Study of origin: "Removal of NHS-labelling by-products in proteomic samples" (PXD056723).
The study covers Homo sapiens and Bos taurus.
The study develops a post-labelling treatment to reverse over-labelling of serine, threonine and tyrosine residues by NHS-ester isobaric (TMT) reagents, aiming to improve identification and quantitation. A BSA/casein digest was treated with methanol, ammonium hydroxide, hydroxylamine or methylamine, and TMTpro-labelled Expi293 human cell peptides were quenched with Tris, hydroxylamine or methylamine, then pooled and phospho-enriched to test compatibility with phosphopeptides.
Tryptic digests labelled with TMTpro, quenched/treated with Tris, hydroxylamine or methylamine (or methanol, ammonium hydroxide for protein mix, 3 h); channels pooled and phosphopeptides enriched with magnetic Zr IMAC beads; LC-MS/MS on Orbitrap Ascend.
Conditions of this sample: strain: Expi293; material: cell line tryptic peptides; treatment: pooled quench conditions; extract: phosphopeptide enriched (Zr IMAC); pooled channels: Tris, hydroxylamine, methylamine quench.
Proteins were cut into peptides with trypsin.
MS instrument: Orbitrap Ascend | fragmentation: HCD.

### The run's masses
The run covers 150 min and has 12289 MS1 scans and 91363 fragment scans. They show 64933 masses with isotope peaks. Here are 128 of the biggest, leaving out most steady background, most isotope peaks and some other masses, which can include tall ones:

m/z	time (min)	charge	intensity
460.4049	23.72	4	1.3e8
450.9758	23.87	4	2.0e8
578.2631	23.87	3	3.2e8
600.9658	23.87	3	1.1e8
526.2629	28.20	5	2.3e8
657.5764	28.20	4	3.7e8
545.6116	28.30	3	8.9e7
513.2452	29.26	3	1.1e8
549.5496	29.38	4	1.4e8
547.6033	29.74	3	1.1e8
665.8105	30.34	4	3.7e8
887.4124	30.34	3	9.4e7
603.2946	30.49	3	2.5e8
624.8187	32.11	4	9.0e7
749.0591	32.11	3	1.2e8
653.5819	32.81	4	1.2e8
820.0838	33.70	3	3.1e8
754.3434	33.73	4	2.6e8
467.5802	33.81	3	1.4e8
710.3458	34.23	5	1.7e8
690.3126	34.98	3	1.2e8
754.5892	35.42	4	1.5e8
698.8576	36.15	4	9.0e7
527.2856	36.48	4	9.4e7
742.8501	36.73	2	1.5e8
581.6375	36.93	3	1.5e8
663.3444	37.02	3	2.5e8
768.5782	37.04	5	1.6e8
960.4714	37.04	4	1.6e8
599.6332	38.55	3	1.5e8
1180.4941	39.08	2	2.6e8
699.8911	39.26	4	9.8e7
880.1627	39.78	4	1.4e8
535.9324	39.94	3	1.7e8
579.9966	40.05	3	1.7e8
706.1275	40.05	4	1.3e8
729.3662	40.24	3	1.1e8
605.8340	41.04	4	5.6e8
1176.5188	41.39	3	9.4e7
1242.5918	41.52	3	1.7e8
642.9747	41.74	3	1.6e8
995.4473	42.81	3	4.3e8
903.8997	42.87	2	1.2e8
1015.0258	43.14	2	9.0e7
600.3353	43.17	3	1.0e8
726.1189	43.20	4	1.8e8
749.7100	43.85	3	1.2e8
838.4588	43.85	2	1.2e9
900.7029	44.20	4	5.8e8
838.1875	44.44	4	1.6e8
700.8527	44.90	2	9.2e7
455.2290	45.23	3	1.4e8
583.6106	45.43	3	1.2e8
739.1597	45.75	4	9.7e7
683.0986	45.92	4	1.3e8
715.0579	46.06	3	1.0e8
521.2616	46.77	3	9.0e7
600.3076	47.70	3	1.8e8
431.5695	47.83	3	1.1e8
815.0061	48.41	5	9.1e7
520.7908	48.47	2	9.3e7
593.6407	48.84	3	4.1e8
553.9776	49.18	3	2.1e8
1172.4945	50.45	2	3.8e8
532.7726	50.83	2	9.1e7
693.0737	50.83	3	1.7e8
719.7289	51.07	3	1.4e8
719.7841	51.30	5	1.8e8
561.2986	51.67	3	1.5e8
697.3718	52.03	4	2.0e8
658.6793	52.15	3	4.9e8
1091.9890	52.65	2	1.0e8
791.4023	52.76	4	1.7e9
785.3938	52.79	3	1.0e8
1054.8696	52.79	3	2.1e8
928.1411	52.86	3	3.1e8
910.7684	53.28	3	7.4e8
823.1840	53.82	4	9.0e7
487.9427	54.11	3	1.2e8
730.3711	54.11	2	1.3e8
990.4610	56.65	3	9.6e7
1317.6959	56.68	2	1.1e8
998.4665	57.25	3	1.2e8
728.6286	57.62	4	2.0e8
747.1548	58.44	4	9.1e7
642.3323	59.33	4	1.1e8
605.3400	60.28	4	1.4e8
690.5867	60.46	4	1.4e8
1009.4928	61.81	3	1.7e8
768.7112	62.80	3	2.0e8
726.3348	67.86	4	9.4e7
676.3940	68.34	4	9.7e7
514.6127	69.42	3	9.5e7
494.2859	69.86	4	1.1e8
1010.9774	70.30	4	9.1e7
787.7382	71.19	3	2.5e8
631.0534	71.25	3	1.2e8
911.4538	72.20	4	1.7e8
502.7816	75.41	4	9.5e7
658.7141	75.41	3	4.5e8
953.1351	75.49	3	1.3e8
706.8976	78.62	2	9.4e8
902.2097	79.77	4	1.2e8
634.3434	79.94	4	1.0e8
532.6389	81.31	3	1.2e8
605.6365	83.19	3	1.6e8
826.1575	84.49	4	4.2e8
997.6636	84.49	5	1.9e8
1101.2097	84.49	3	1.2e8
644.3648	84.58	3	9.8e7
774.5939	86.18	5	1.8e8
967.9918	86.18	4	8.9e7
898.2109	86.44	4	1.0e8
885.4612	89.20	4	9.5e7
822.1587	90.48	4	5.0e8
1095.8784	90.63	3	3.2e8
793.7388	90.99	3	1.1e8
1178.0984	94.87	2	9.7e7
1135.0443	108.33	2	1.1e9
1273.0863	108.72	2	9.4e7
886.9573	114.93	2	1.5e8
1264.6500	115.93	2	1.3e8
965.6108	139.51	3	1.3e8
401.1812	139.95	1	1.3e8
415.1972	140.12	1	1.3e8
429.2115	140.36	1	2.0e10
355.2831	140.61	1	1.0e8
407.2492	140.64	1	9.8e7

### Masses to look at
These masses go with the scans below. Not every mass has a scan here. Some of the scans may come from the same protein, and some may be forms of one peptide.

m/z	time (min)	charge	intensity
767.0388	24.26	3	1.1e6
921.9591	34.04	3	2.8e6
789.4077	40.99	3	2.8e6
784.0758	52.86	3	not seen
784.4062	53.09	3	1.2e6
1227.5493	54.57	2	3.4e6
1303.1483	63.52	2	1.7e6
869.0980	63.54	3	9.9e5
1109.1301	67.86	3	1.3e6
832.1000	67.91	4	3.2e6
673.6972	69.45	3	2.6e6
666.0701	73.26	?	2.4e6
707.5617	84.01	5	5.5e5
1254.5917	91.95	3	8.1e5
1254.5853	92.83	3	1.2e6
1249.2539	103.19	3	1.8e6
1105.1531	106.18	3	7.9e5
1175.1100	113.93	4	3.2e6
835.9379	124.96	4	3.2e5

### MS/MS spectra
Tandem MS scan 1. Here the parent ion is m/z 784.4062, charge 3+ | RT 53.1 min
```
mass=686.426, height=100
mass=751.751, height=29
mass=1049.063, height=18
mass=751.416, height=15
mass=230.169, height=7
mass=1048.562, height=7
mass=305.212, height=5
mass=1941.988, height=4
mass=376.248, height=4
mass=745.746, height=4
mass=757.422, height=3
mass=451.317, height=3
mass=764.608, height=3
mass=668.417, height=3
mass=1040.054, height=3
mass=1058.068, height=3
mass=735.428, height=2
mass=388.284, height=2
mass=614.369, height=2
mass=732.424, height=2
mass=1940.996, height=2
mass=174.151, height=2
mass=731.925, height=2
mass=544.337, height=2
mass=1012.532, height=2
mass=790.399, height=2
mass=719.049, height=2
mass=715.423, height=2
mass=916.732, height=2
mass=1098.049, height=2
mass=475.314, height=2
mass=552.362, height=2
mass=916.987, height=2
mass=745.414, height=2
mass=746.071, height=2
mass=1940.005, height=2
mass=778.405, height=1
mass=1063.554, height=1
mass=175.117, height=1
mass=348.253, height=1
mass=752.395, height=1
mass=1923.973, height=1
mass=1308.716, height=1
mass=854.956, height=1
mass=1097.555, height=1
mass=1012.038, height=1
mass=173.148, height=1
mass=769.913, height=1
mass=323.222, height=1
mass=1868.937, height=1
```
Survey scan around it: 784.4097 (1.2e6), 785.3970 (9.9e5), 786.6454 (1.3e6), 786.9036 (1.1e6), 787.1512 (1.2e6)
Candidates:
- [+304.2071]-AVS[+79.9663]MDNSNK[+304.2071]YTK[+304.2071] at M+1 - 0.85
- none of these - 0.15
Fragment ions: tag ion at 305.212; a1 at 348.253; b1 at 376.248; y1 at 451.317; b2 at 475.314; b3-H3PO4 at 544.337; y2 at 552.362; y3 at 715.423; y7++ at 731.925; y7++ isotope at 732.424; prec-H3PO4+++ at 751.416; prec-H3PO4+++ isotope at 751.751; prec-NH3+++ at 778.405; b5-H3PO4 at 790.399; y9++ at 854.956

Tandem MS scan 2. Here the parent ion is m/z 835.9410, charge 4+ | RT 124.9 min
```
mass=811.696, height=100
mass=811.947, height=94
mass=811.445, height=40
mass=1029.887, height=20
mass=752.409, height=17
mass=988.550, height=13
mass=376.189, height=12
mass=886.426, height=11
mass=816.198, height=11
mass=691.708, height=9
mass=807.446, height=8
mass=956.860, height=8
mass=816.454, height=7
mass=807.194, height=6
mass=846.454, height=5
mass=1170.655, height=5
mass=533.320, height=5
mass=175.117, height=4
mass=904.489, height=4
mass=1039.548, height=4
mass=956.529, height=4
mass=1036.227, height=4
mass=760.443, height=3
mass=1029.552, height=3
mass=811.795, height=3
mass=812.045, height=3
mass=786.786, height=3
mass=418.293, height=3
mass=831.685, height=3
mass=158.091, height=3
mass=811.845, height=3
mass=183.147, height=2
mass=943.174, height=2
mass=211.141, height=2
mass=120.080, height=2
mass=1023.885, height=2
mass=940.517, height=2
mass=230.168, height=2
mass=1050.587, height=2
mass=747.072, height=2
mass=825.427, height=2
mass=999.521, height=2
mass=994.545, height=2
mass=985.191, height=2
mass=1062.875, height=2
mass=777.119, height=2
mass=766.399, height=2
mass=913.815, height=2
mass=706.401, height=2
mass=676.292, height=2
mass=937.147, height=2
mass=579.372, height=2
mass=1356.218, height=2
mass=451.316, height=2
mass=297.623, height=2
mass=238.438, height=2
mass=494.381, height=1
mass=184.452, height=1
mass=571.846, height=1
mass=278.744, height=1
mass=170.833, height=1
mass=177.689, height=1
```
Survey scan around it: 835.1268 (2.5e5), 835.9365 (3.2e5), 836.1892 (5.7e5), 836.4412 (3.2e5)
Candidates:
- [+304.2071]-IDLNLDIS[+79.9663]PQRPRPTLQLPLANDGGSR - 0.90
Fragment ions: y1-NH3 at 158.091; y1 at 175.117; y4 at 376.189; b1 at 418.293; b2 at 533.320; y7 at 676.292; y19+++ at 691.708; b4 at 760.443; prec-H3PO4++++ at 811.445; prec-H3PO4++++ isotope at 811.696; prec-H3PO4++++ 2nd isotope at 811.947; b11++ at 825.427; prec-NH3++++ at 831.685; y16++ at 846.454; y9 at 886.426; b6 at 988.550; b8-H3PO4 at 1170.655

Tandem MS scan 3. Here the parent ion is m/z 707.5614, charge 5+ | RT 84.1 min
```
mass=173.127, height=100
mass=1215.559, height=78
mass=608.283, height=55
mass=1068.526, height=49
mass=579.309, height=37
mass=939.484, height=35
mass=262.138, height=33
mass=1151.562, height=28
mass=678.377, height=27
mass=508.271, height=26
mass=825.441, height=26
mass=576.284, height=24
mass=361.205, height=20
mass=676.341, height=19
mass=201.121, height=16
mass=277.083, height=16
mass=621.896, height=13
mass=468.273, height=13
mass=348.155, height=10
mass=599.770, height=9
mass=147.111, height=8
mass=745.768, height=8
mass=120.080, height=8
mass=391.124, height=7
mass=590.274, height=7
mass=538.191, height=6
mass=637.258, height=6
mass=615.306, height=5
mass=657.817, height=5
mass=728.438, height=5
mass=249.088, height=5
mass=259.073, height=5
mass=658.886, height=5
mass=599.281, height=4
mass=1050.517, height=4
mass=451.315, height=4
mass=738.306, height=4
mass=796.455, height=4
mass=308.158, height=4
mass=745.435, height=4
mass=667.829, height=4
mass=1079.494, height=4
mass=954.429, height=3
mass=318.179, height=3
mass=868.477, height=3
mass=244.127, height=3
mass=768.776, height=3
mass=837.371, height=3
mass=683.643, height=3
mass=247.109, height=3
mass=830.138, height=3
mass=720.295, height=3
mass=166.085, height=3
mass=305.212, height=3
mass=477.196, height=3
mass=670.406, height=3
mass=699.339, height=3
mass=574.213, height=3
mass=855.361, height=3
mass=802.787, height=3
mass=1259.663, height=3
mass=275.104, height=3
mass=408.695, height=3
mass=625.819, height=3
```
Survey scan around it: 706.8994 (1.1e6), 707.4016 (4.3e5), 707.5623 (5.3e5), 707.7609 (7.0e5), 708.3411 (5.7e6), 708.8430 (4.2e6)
Candidates:
- [+304.2071]-YM[+15.9949]NSDTTS[+79.9663]PELREHLAQK[+304.2071]PVFLPR - 0.50
- [+304.2071]-YM[+15.9949]NSDT[+79.9663]TSPELREHLAQK[+304.2071]PVFLPR - 0.15
- [+304.2071]-YM[+15.9949]NS[+79.9663]DTTSPELREHLAQK[+304.2071]PVFLPR - 0.15
- [+304.2071]-YM[+15.9949]NSDTT[+79.9663]SPELREHLAQK[+304.2071]PVFLPR - 0.05
Same sequence; the site is what is uncertain.
Fragment ions under the best match: imm. F at 120.080; tag ion at 305.212; b1 at 468.273; b2 at 615.306; y6 at 728.438; y16+++ at 745.435; y16+++ isotope at 745.768; b21+++ at 1050.517

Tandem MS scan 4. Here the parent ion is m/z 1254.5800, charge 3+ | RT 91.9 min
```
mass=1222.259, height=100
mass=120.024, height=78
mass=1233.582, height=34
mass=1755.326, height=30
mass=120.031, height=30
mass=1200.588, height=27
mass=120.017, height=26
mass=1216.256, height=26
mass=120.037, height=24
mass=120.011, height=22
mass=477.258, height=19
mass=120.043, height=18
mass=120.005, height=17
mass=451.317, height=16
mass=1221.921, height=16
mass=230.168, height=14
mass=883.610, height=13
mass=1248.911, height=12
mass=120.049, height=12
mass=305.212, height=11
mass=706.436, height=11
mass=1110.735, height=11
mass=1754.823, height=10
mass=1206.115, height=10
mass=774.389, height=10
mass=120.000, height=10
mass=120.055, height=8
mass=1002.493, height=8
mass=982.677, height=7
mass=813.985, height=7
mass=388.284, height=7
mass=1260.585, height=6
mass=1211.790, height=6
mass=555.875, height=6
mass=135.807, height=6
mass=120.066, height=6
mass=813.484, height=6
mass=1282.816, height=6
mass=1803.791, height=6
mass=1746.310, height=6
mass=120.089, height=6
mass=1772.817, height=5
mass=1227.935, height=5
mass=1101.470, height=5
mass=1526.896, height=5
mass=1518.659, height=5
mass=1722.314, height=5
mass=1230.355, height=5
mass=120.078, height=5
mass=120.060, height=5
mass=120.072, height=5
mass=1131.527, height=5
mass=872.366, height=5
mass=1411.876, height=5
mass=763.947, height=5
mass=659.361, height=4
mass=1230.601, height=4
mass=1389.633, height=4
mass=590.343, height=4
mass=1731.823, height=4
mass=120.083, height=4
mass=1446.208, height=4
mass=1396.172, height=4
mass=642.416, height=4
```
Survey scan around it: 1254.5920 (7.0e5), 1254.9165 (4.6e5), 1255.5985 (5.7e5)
Candidates:
- [+304.2071]-GDLS[+79.9663]DVEEEEEEEM[+15.9949]DVDEATGAVK[+304.2071]K[+304.2071] - 0.99
Fragment ions: tag ion at 305.212; y1 at 451.317; b2 at 477.258; y5++ at 555.875; b3 at 590.343; b4-H3PO4 at 659.361; y8++ at 706.436; y9++ at 763.947; b5-H3PO4 at 774.389; y10++ at 813.484; y10++ isotope at 813.985; b5 at 872.366; y2 at 883.610; y3 at 982.677; b7-H3PO4 at 1002.493; y5 at 1110.735; b8-H3PO4 at 1131.527; y6 at 1211.790; prec-H3PO4+++ at 1221.921; prec-NH3+++ at 1248.911; b9-H3PO4 at 1260.585; y7 at 1282.816; b10-H3PO4 at 1389.633; y19++ at 1396.172; y8 at 1411.876; b11-H3PO4 at 1518.659; y9 at 1526.896

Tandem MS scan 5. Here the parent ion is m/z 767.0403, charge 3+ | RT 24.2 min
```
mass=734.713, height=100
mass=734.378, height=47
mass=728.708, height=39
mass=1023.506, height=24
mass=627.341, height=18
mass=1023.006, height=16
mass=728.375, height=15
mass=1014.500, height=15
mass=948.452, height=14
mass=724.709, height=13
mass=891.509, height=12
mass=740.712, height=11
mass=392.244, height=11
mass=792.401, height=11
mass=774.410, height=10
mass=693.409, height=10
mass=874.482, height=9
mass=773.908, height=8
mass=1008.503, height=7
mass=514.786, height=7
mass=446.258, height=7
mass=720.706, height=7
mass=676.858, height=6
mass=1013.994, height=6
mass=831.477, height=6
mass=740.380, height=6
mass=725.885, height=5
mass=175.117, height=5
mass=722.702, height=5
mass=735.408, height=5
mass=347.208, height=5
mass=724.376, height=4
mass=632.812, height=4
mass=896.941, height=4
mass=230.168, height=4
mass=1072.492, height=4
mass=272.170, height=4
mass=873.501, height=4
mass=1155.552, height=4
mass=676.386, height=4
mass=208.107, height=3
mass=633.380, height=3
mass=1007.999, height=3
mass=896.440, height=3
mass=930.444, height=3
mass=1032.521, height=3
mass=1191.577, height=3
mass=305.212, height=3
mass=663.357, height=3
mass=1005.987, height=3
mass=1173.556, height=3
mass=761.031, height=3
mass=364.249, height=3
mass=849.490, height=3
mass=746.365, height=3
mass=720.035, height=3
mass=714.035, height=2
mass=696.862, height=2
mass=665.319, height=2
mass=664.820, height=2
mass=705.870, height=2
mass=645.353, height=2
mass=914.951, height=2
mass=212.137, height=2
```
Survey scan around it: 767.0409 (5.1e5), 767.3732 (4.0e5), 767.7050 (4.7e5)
Candidates:
- [+304.2071]-SPSSESS[+79.9663]PQHPTPPARPR - 0.75
- [+304.2071]-SPSSES[+79.9663]SPQHPTPPARPR - 0.20
Same sequence; the site is what is uncertain.
Fragment ions under the best match: y1 at 175.117; y2 at 272.170; tag ion at 305.212; y6++ at 347.208; a1 at 364.249; b1 at 392.244; y8++ at 446.258; y9++ at 514.786; y11++ at 627.341; b4-H2O at 645.353; b4 at 663.357; y6-NH3 at 676.386; y6 at 693.409; prec-H3PO4+++ at 734.378; prec-H3PO4+++ isotope at 734.713; prec-H2O+++ at 761.031; b5 at 792.401; y8-H2O at 873.501; y8-NH3 at 874.482; y8 at 891.509; b7-H3PO4 at 948.452; b9-H3PO4 at 1173.556

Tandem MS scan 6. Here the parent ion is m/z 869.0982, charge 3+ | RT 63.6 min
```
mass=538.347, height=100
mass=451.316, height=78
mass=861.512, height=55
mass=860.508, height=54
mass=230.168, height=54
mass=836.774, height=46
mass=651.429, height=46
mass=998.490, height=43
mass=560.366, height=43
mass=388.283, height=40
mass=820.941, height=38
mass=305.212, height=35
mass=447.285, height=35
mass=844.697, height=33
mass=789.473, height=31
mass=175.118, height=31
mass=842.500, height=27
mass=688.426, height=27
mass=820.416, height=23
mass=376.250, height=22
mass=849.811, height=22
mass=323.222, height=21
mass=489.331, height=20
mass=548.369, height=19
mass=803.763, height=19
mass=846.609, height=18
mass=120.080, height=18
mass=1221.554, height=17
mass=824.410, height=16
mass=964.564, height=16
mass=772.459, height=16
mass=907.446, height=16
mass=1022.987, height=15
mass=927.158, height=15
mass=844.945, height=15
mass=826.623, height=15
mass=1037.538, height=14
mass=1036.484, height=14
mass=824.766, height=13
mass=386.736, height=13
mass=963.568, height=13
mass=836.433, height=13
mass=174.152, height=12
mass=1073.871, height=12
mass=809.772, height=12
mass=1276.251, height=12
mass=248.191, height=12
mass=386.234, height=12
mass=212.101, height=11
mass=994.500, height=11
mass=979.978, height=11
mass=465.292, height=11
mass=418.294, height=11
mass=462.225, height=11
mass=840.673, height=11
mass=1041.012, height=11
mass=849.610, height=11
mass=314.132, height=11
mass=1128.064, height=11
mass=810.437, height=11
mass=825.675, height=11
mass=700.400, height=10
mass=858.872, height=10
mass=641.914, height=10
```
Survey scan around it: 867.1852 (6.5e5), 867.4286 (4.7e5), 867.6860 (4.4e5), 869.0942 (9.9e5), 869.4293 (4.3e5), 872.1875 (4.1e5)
Candidates:
- [+304.2071]-AALQTAPESADDS[+79.9663]PSQLSK[+304.2071] at M+1 - 0.60
- [+304.2071]-AALQTAPES[+79.9663]ADDSPSQLSK[+304.2071] at M+1 - 0.35
Same sequence; the site is what is uncertain.
Fragment ions under the best match: tag ion at 305.212; int(PES) at 314.132; b1 at 376.250; b2 at 447.285; y1 at 451.316; y2 at 538.347; b3 at 560.366; y3 at 651.429; b4 at 688.426; b5 at 789.473; b6-H2O at 842.500; b6 at 860.508; b6 isotope at 861.512; y6 at 963.568; y6 isotope at 964.564

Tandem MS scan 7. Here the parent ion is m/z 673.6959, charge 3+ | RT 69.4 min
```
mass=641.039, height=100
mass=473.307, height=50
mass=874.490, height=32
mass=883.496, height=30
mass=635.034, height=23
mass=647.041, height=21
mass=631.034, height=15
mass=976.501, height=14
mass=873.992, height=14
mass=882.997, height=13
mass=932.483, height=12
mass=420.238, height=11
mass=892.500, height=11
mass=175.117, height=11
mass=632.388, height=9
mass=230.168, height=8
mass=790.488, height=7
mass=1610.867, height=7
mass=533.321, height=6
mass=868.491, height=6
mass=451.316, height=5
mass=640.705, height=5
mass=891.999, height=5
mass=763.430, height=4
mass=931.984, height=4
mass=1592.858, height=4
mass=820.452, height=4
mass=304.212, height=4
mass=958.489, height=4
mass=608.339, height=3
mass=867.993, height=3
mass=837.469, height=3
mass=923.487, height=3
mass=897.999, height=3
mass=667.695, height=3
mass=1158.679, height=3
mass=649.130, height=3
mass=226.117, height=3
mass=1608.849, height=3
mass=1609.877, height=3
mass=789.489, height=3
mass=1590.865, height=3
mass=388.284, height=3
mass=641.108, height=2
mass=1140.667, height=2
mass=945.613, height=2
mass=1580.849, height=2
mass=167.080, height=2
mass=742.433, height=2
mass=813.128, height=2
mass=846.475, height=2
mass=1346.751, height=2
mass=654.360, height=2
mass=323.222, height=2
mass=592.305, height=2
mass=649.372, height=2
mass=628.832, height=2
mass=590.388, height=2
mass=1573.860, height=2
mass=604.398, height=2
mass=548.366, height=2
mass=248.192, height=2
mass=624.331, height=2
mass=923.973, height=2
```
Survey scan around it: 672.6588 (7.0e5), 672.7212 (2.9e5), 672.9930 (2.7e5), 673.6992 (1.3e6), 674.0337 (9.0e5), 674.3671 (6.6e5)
Candidates:
- [+304.2071]-DLVMGSS[+79.9663]PQLK[+304.2071]R - 0.90
- [+304.2071]-DLVMGS[+79.9663]SPQLK[+304.2071]R - 0.05
Same sequence; the site is what is uncertain.
Fragment ions under the best match: y1 at 175.117; int(PQ) at 226.117; y2++ at 304.212; b1 at 420.238; y5++ at 473.307; b2 at 533.321; y2-NH3 at 590.388; a3 at 604.398; y8++ at 628.832; b3 at 632.388; prec-H3PO4+++ at 641.039; prec-H2O+++ at 667.695; b4 at 763.430; b5 at 820.452; b11-H3PO4++ at 873.992; y5 at 945.613; b7-H3PO4 at 976.501; y8-H3PO4 at 1158.679

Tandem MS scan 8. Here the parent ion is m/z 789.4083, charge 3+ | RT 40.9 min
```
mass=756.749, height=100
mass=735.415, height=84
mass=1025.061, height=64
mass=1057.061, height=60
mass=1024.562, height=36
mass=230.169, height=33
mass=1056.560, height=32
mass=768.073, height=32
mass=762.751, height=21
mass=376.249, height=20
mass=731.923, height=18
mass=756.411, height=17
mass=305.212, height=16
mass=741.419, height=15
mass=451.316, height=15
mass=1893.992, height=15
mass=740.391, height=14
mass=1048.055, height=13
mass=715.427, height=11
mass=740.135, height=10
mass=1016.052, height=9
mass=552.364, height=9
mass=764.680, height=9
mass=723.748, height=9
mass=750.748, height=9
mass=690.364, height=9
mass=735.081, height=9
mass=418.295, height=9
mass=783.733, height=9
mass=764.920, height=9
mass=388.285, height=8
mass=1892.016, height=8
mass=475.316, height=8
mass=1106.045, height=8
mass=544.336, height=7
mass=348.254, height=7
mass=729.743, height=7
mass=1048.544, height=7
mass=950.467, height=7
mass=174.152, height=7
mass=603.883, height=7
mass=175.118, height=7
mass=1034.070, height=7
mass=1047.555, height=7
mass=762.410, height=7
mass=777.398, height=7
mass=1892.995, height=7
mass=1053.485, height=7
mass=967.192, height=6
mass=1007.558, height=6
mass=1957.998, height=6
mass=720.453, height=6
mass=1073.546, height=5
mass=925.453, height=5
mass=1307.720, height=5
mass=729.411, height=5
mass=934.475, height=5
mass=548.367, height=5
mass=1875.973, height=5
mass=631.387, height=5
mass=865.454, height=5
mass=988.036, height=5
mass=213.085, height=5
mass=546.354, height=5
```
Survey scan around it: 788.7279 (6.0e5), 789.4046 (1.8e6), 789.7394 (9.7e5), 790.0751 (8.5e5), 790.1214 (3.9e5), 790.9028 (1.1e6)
Candidates:
- [+304.2071]-AVS[+79.9663]M[+15.9949]DNSNK[+304.2071]YTK[+304.2071] - 0.99
Fragment ions: tag ion at 305.212; a1 at 348.254; b1 at 376.249; y1 at 451.316; b2 at 475.316; b3-H3PO4 at 544.336; y2 at 552.364; y5++ at 631.387; y3 at 715.427; y7++ at 731.923; prec-H3PO4+++ at 756.749; prec-CH4SO+++ at 768.073; prec-NH3+++ at 783.733; y11-H3PO4 at 1892.995; y11-H3PO4 isotope at 1893.992

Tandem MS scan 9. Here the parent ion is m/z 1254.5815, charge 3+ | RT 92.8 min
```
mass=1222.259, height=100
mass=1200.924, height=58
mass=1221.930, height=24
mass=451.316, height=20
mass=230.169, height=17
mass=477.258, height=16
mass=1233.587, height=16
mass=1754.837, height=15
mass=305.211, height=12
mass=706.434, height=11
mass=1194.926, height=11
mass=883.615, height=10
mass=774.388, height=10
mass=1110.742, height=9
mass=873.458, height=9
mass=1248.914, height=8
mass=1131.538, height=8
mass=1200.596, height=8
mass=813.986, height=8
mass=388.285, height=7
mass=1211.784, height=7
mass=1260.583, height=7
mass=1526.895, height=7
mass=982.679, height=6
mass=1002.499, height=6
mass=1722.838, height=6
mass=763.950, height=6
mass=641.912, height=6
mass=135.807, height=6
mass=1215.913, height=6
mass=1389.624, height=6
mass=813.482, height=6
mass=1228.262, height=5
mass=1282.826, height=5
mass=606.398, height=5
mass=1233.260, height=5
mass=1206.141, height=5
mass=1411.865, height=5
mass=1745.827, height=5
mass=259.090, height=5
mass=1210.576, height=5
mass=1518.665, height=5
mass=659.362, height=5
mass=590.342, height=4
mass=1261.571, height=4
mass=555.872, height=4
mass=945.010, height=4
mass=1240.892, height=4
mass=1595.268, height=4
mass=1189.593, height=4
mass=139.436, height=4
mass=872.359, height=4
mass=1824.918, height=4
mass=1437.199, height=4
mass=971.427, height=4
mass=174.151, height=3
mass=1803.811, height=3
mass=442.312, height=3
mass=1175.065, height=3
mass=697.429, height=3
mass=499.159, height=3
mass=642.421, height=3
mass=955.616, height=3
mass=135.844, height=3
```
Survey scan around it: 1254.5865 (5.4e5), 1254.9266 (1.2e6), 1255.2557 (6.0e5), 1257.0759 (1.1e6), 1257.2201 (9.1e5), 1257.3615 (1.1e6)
The same precursor as scan 4. Recurring here: scan 4's y5++, y6, y7, y8, y8++, y9, y9++ and y10++.
Candidates:
- [+304.2071]-GDLS[+79.9663]DVEEEEEEEM[+15.9949]DVDEATGAVK[+304.2071]K[+304.2071] - 0.99
Fragment ions: int(EE) at 259.090; tag ion at 305.211; y2++ at 442.312; y1 at 451.316; b2 at 477.258; y5++ at 555.872; b3 at 590.342; y6++ at 606.398; y7++ at 641.912; b4-H3PO4 at 659.362; y8-H2O++ at 697.429; y8++ at 706.434; y9++ at 763.950; b5-H3PO4 at 774.388; y10++ at 813.482; y10++ isotope at 813.986; b5 at 872.359; b6-H3PO4 at 873.458; y2 at 883.615; b6 at 971.427; y3 at 982.679; b7-H3PO4 at 1002.499; y5 at 1110.742; b8-H3PO4 at 1131.538; y6 at 1211.784; prec-H3PO4+++ at 1221.930; prec-H3PO4+++ isotope at 1222.259; prec-NH3+++ at 1248.914; b9-H3PO4 at 1260.583; y7 at 1282.826; b10-H3PO4 at 1389.624; y8 at 1411.865; y20-NH3++ at 1437.199; b11-H3PO4 at 1518.665; y9 at 1526.895

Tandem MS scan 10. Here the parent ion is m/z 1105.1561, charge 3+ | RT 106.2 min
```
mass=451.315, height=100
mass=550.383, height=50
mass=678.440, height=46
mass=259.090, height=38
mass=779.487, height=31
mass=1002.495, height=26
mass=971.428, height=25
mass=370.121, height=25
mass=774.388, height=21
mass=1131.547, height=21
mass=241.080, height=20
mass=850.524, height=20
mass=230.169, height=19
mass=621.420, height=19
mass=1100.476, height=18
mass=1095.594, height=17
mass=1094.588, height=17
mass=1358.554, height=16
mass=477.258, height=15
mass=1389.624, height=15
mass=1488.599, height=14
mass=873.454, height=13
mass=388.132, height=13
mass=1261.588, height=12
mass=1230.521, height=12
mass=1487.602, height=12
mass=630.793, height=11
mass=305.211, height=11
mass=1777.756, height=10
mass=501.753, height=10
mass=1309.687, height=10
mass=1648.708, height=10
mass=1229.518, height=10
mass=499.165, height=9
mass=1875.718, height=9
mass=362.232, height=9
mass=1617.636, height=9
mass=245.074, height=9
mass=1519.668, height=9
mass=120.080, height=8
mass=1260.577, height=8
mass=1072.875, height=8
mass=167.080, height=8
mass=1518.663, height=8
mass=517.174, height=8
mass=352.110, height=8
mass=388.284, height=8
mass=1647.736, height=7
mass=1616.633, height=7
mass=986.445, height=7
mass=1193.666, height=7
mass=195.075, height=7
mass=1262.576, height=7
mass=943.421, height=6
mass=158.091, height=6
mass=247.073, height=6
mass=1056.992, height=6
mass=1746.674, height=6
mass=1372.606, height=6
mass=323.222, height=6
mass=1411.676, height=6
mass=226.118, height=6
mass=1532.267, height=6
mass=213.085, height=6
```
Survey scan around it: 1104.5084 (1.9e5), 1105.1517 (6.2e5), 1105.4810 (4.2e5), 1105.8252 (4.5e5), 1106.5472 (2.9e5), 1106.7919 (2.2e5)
Compared with scan 9, the neutral mass is about 448.28 Da lighter. Shared peaks include that scan's b2, b6 and y1.
Candidates:
- [+304.2071]-GDLS[+79.9663]DVEEEEEEEMDVDEATGAVK[+304.2071] - 0.99
Fragment ions: int(EE-H2O) at 241.080; int(DE) at 245.074; int(MD) at 247.073; int(EE) at 259.090; tag ion at 305.211; b1 at 362.232; int(EEE-H2O) at 370.121; int(EEE) at 388.132; y1 at 451.315; b2 at 477.258; int(EEEE) at 517.174; y2 at 550.383; y3 at 621.420; y4 at 678.440; b5-H3PO4 at 774.388; y5 at 779.487; y6 at 850.524; b6-H3PO4 at 873.454; b6 at 971.428; b7-H3PO4 at 1002.495; y8 at 1094.588; y8 isotope at 1095.594; b7 at 1100.476; b8-H3PO4 at 1131.547; y9 at 1193.666; b8 at 1229.518; b8 isotope at 1230.521; b9-H3PO4 at 1260.577; b9-H3PO4 isotope at 1261.588; b9 at 1358.554; b10-H3PO4 at 1389.624; b10 at 1487.602; b10 isotope at 1488.599; b11-H3PO4 at 1518.663; b11-H3PO4 isotope at 1519.668; b11 at 1616.633; b11 isotope at 1617.636

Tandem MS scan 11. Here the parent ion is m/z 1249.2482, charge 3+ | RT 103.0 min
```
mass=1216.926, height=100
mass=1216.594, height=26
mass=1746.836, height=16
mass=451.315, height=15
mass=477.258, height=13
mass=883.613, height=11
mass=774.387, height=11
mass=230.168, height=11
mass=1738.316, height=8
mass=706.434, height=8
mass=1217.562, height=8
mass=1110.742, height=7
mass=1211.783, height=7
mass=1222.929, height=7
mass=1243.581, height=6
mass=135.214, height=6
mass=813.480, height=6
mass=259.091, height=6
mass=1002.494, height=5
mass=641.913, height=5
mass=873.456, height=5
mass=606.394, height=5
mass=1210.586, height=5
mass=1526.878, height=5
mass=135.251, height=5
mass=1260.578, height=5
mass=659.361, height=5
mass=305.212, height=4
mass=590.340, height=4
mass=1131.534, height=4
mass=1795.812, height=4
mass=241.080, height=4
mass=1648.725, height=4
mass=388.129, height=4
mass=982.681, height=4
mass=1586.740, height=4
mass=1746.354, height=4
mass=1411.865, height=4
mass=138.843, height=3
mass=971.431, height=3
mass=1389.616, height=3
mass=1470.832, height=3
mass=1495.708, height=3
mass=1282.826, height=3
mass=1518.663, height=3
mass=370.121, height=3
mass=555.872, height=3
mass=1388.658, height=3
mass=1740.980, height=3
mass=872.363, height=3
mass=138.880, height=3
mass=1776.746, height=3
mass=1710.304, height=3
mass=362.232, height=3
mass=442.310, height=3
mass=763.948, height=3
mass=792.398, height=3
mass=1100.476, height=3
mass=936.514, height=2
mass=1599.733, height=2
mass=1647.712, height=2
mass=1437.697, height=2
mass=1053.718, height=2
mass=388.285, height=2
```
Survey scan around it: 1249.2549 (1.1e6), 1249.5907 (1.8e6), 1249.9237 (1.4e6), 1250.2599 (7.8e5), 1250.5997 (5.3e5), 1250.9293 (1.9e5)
Relative to scan 4, the neutral mass is about 16.00 Da lighter. Shared peaks include scan 4's y5++, y6, y7, y8, y8++, y9, y9++ and y10++.
Candidates:
- [+304.2071]-GDLS[+79.9663]DVEEEEEEEMDVDEATGAVK[+304.2071]K[+304.2071] - 0.99
Fragment ions: int(EE-H2O) at 241.080; int(EE) at 259.091; tag ion at 305.212; b1 at 362.232; int(EEE-H2O) at 370.121; int(EEE) at 388.129; y2++ at 442.310; y1 at 451.315; b2 at 477.258; y5++ at 555.872; b3 at 590.340; y6++ at 606.394; y7++ at 641.913; b4-H3PO4 at 659.361; y8++ at 706.434; y9++ at 763.948; b5-H3PO4 at 774.387; y10++ at 813.480; b5 at 872.363; b6-H3PO4 at 873.456; y2 at 883.613; y12++ at 936.514; b6 at 971.431; y3 at 982.681; b7-H3PO4 at 1002.494; y4 at 1053.718; b7 at 1100.476; y5 at 1110.742; b8-H3PO4 at 1131.534; y6 at 1211.783; prec-H3PO4+++ at 1216.594; prec-H3PO4+++ isotope at 1216.926; prec-NH3+++ at 1243.581; b9-H3PO4 at 1260.578; y7 at 1282.826; b10-H3PO4 at 1389.616; y8 at 1411.865; y20++ at 1437.697; b11-H3PO4 at 1518.663; y9 at 1526.878; b12-H3PO4 at 1647.712; b12-H3PO4 isotope at 1648.725; y11 at 1740.980; b13-H3PO4 at 1776.746

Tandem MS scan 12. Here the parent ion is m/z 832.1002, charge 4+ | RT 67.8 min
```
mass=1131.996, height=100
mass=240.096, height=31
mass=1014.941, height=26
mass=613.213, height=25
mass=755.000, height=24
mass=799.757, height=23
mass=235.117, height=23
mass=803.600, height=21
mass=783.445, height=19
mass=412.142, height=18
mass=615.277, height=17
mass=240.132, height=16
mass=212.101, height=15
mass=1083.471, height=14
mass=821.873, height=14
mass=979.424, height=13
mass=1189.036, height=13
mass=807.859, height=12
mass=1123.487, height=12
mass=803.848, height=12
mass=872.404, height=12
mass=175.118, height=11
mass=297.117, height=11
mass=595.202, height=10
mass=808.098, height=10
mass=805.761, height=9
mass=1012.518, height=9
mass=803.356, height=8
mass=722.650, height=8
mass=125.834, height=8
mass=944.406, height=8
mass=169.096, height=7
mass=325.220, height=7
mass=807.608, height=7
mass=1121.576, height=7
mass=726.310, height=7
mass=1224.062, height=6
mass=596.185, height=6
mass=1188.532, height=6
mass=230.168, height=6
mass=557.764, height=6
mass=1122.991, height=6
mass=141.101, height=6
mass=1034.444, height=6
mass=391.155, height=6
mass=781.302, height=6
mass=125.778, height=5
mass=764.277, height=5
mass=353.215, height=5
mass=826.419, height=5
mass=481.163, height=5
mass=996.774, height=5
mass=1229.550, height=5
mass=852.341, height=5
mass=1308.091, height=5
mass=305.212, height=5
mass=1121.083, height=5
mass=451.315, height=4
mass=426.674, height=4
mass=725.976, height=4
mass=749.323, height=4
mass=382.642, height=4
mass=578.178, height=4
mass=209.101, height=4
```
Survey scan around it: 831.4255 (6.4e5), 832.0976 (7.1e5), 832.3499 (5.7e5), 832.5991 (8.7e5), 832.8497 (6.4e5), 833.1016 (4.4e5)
Candidates:
- [+42.0106]-S[+79.9663]QGDSNPAAIPHAAEDIQGDDRWMSQHNR - 0.98
Fragment ions: int(PA-CO) at 141.101; int(PA) at 169.096; y1 at 175.118; int(HA) at 209.101; int(NP) at 212.101; int(PH) at 235.117; b2-H3PO4 at 240.096; int(PAA) at 240.132; b3-H3PO4 at 297.117; int(PAAI) at 353.215; b4-H3PO4 at 412.142; y8++ at 557.764; b6-H3PO4 at 613.213; y9++ at 615.277; y18+++ at 722.650; y19+++ at 755.000; b8-H3PO4 at 781.302; prec-H3PO4++++ at 807.608; prec-H3PO4++++ isotope at 807.859; y13++ at 821.873; b9-H3PO4 at 852.341; y23+++ at 872.404; y16++ at 979.424; y27+++ at 996.774; y17++ at 1014.941; y18++ at 1083.471; y19-H2O++ at 1122.991; y19-NH3++ at 1123.487; y19++ at 1131.996; y20++ at 1188.532; y20++ isotope at 1189.036; y21++ at 1224.062; y9 at 1229.550; y23++ at 1308.091

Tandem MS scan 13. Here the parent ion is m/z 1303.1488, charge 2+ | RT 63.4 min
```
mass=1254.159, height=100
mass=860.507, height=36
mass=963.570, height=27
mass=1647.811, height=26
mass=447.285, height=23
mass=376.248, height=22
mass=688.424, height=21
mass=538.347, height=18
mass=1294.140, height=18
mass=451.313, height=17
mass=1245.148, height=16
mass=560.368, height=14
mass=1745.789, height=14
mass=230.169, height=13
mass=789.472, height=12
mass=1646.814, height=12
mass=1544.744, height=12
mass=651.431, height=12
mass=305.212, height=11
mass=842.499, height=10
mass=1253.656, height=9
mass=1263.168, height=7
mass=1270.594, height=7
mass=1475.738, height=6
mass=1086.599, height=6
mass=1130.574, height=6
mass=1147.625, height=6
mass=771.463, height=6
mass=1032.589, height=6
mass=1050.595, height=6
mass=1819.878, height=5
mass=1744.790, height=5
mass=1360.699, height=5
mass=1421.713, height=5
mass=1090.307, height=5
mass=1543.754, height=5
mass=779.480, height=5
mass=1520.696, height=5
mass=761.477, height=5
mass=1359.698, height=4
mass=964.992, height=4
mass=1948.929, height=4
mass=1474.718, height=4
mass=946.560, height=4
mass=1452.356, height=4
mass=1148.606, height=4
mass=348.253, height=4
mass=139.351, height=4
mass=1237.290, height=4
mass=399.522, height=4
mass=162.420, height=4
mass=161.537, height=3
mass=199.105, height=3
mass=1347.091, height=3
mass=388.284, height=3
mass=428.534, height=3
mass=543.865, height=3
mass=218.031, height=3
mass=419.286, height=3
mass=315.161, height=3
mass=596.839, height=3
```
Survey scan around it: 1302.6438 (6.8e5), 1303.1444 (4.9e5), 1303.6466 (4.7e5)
Candidates:
- [+304.2071]-AALQTAPESADDS[+79.9663]PSQLSK[+304.2071] at M+1 - 0.99
Fragment ions: tag ion at 305.212; a1 at 348.253; b1 at 376.248; a2 at 419.286; b2 at 447.285; y1 at 451.313; y2 at 538.347; b3 at 560.368; y3 at 651.431; b4 at 688.424; y4-H2O at 761.477; b5-H2O at 771.463; y4 at 779.480; b5 at 789.472; b6-H2O at 842.499; b6 at 860.507; y6 at 963.570; y7-H3PO4 at 1032.589; b8 at 1086.599; y7 at 1130.574; y8-H3PO4 at 1147.625; prec-H3PO4++ at 1253.656; prec-H3PO4++ isotope at 1254.159; prec-NH3++ at 1294.140; b11 at 1359.698; b11 isotope at 1360.699; b12 at 1474.718; b13-H3PO4 at 1543.754; y13-H3PO4 at 1646.814; y13-H3PO4 isotope at 1647.811; y13 at 1744.790; y13 isotope at 1745.789

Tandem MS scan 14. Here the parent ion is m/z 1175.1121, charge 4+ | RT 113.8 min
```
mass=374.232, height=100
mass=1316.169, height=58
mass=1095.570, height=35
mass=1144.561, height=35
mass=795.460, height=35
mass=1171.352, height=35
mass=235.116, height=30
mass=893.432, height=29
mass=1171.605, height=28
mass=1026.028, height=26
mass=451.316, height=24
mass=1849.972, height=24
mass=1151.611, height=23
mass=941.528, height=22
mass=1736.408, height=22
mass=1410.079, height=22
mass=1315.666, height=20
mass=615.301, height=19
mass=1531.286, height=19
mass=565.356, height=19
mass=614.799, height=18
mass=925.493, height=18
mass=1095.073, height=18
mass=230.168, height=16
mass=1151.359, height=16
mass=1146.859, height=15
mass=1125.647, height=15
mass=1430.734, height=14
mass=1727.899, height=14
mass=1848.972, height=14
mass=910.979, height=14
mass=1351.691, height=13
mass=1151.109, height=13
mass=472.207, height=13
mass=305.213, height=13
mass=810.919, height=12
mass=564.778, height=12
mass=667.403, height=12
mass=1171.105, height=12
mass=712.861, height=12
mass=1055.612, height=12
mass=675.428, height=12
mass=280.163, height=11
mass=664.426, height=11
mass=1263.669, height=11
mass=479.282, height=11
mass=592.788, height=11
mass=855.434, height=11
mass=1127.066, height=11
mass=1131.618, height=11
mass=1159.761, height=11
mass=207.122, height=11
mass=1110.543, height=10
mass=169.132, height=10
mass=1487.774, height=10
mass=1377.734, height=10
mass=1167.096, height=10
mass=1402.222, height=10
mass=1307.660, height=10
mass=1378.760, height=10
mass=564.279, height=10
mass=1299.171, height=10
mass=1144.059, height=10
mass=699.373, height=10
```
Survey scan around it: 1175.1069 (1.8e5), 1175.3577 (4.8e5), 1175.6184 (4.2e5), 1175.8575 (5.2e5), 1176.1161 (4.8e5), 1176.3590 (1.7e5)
Candidates:
- [+304.2071]-S[+79.9663]PPVQPHTPVTISLGTAPSLQNNQPVEFNHAINYVNK[+304.2071] - 0.90
Fragment ions: tag ion at 305.213; y1 at 451.316; b1 at 472.207; b7++ at 564.279; b7++ isotope at 564.778; y2 at 565.356; b8++ at 614.799; b8++ isotope at 615.301; y3 at 664.426; b4-H3PO4 at 667.403; b10++ at 712.861; b5-H3PO4 at 795.460; b12-H2O++ at 810.919; b5 at 893.432; b14-H2O++ at 910.979; y5 at 941.528; b17-NH3++ at 1026.028; y7 at 1125.647; y17++ at 1167.096; y20++ at 1315.666; y20++ isotope at 1316.169; y13 at 1848.972; y13 isotope at 1849.972

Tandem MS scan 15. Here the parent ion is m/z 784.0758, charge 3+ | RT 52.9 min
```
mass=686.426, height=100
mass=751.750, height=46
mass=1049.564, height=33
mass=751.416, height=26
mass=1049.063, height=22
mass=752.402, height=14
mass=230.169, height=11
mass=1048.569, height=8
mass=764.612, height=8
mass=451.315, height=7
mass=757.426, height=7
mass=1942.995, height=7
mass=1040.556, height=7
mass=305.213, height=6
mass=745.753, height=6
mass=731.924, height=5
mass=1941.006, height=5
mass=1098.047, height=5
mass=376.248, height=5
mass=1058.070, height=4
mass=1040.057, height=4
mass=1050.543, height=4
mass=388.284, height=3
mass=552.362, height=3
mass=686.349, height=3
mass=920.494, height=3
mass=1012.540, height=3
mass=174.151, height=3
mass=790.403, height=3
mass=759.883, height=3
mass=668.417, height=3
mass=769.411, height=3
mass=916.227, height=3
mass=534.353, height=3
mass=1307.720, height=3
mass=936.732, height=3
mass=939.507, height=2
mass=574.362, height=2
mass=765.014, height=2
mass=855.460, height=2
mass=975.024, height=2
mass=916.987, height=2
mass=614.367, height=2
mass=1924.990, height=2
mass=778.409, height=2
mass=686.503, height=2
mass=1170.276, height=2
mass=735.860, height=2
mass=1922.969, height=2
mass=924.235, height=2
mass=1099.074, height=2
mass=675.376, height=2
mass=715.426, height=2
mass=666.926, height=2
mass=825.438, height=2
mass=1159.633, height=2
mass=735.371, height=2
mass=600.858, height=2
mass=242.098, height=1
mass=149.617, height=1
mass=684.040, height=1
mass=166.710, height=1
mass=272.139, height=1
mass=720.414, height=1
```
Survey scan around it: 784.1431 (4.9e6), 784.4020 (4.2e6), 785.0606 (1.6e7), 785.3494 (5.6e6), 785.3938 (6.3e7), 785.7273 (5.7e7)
Relative to scan 8, the neutral mass is about 16.00 Da lighter. The peaks in common include scan 8's b1, y1, y2, y3 and y7++.
Candidates:
- [+304.2071]-AVS[+79.9663]MDNSNK[+304.2071]YTK[+304.2071] - 0.90
Fragment ions: tag ion at 305.213; b1 at 376.248; y1 at 451.315; y2-H2O at 534.353; y2 at 552.362; y4++ at 574.362; b4-H3PO4 at 675.376; y3 at 715.426; y7++ at 731.924; prec-H3PO4+++ at 751.416; prec-H3PO4+++ isotope at 751.750; b9-H3PO4++ at 769.411; prec-NH3+++ at 778.409; b5-H3PO4 at 790.403

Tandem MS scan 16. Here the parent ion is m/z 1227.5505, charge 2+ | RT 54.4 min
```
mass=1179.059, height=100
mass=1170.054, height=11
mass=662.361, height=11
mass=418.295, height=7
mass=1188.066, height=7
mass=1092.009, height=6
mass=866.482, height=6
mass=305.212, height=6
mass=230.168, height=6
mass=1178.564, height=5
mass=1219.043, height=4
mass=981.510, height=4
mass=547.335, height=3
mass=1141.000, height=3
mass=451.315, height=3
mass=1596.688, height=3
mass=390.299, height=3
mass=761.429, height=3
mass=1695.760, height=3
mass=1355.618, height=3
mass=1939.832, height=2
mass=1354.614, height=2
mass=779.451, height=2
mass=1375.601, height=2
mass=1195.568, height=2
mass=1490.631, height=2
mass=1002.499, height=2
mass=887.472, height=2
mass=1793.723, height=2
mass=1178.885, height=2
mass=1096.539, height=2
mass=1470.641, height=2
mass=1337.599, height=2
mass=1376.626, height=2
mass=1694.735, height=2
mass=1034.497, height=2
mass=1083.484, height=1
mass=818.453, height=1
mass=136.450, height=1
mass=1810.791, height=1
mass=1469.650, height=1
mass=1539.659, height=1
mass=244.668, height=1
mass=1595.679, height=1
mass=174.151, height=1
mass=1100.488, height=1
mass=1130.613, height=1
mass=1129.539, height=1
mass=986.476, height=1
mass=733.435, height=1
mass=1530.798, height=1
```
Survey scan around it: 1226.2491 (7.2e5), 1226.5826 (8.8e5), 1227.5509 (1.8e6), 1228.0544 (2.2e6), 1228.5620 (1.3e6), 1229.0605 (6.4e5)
Candidates:
- [+304.2071]-LEDT[+79.9663]WAY[+79.9663]C[+57.0215]QDTRK[+304.2071] - 0.50
- [+304.2071]-LEDT[+79.9663]WAYC[+57.0215]QDT[+79.9663]RK[+304.2071] - 0.25
- none of these - 0.25
Same sequence; the site is what is uncertain.
Fragment ions under the best match: tag ion at 305.212; a1 at 390.299; b1 at 418.295; y1 at 451.315; b2 at 547.335; b3 at 662.361; b6 at 1100.488; prec-H3PO4++ at 1178.564

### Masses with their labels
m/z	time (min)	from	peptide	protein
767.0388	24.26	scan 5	[+304.2071]-SPSSESS[+79.9663]PQHPTPPARPR (site uncertain)	MAP2K7
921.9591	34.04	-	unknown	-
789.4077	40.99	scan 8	[+304.2071]-AVS[+79.9663]M[+15.9949]DNSNK[+304.2071]YTK[+304.2071]	FOXO3
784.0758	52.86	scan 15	[+304.2071]-AVS[+79.9663]MDNSNK[+304.2071]YTK[+304.2071]	FOXO3
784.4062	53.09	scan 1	[+304.2071]-AVS[+79.9663]MDNSNK[+304.2071]YTK[+304.2071] at M+1	FOXO3
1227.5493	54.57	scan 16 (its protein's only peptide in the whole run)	[+304.2071]-LEDT[+79.9663]WAY[+79.9663]C[+57.0215]QDTRK[+304.2071] (only a guess)	FAM47E, if the peptide is right (rests on one peptide)
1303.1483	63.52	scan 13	[+304.2071]-AALQTAPESADDS[+79.9663]PSQLSK[+304.2071] at M+1	FOXO3
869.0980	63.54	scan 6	[+304.2071]-AALQTAPESADDS[+79.9663]PSQLSK[+304.2071] at M+1 (site uncertain)	FOXO3
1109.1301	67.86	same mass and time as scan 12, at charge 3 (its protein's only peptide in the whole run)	[+42.0106]-S[+79.9663]QGDSNPAAIPHAAEDIQGDDRWMSQHNR	Platelet-activating factor acetylhydrolase IB subunit alpha2 (Q862L8) (rests on one peptide)
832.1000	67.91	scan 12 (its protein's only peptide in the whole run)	[+42.0106]-S[+79.9663]QGDSNPAAIPHAAEDIQGDDRWMSQHNR	Platelet-activating factor acetylhydrolase IB subunit alpha2 (Q862L8) (rests on one peptide)
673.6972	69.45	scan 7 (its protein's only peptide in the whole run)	[+304.2071]-DLVMGSS[+79.9663]PQLK[+304.2071]R (site uncertain)	SOWAHC (rests on one peptide)
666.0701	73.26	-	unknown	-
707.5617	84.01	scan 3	[+304.2071]-YM[+15.9949]NSDTTS[+79.9663]PELREHLAQK[+304.2071]PVFLPR (site uncertain)	SIN3A
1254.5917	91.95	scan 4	[+304.2071]-GDLS[+79.9663]DVEEEEEEEM[+15.9949]DVDEATGAVK[+304.2071]K[+304.2071]	SIN3A
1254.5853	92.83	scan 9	[+304.2071]-GDLS[+79.9663]DVEEEEEEEM[+15.9949]DVDEATGAVK[+304.2071]K[+304.2071]	SIN3A
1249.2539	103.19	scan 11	[+304.2071]-GDLS[+79.9663]DVEEEEEEEMDVDEATGAVK[+304.2071]K[+304.2071]	SIN3A
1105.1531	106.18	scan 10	[+304.2071]-GDLS[+79.9663]DVEEEEEEEMDVDEATGAVK[+304.2071]	SIN3A
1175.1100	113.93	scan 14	[+304.2071]-S[+79.9663]PPVQPHTPVTISLGTAPSLQNNQPVEFNHAINYVNK[+304.2071]	SIN3A
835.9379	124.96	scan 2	[+304.2071]-IDLNLDIS[+79.9663]PQRPRPTLQLPLANDGGSR	MAP2K7

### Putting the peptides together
- Scans 1, 6, 8, 13 and 15: 2 peptides of Forkhead box protein O3 (FOXO3, O43524). These scans cover residues 251-262 and 272-290 of its 673 residues.
- Scans 2 and 5: 2 peptides of Dual specificity mitogen-activated protein kinase kinase 7 (MAP2K7, O14733). These scans cover residues 28-72 of its 419 residues.
- Scans 3, 4, 9, 10, 11 and 14: 4 peptides of Paired amphipathic helix protein Sin3a (SIN3A, Q96ST3). These scans cover residues 277-313, 829-853 and 1105-1128 of its 1273 residues.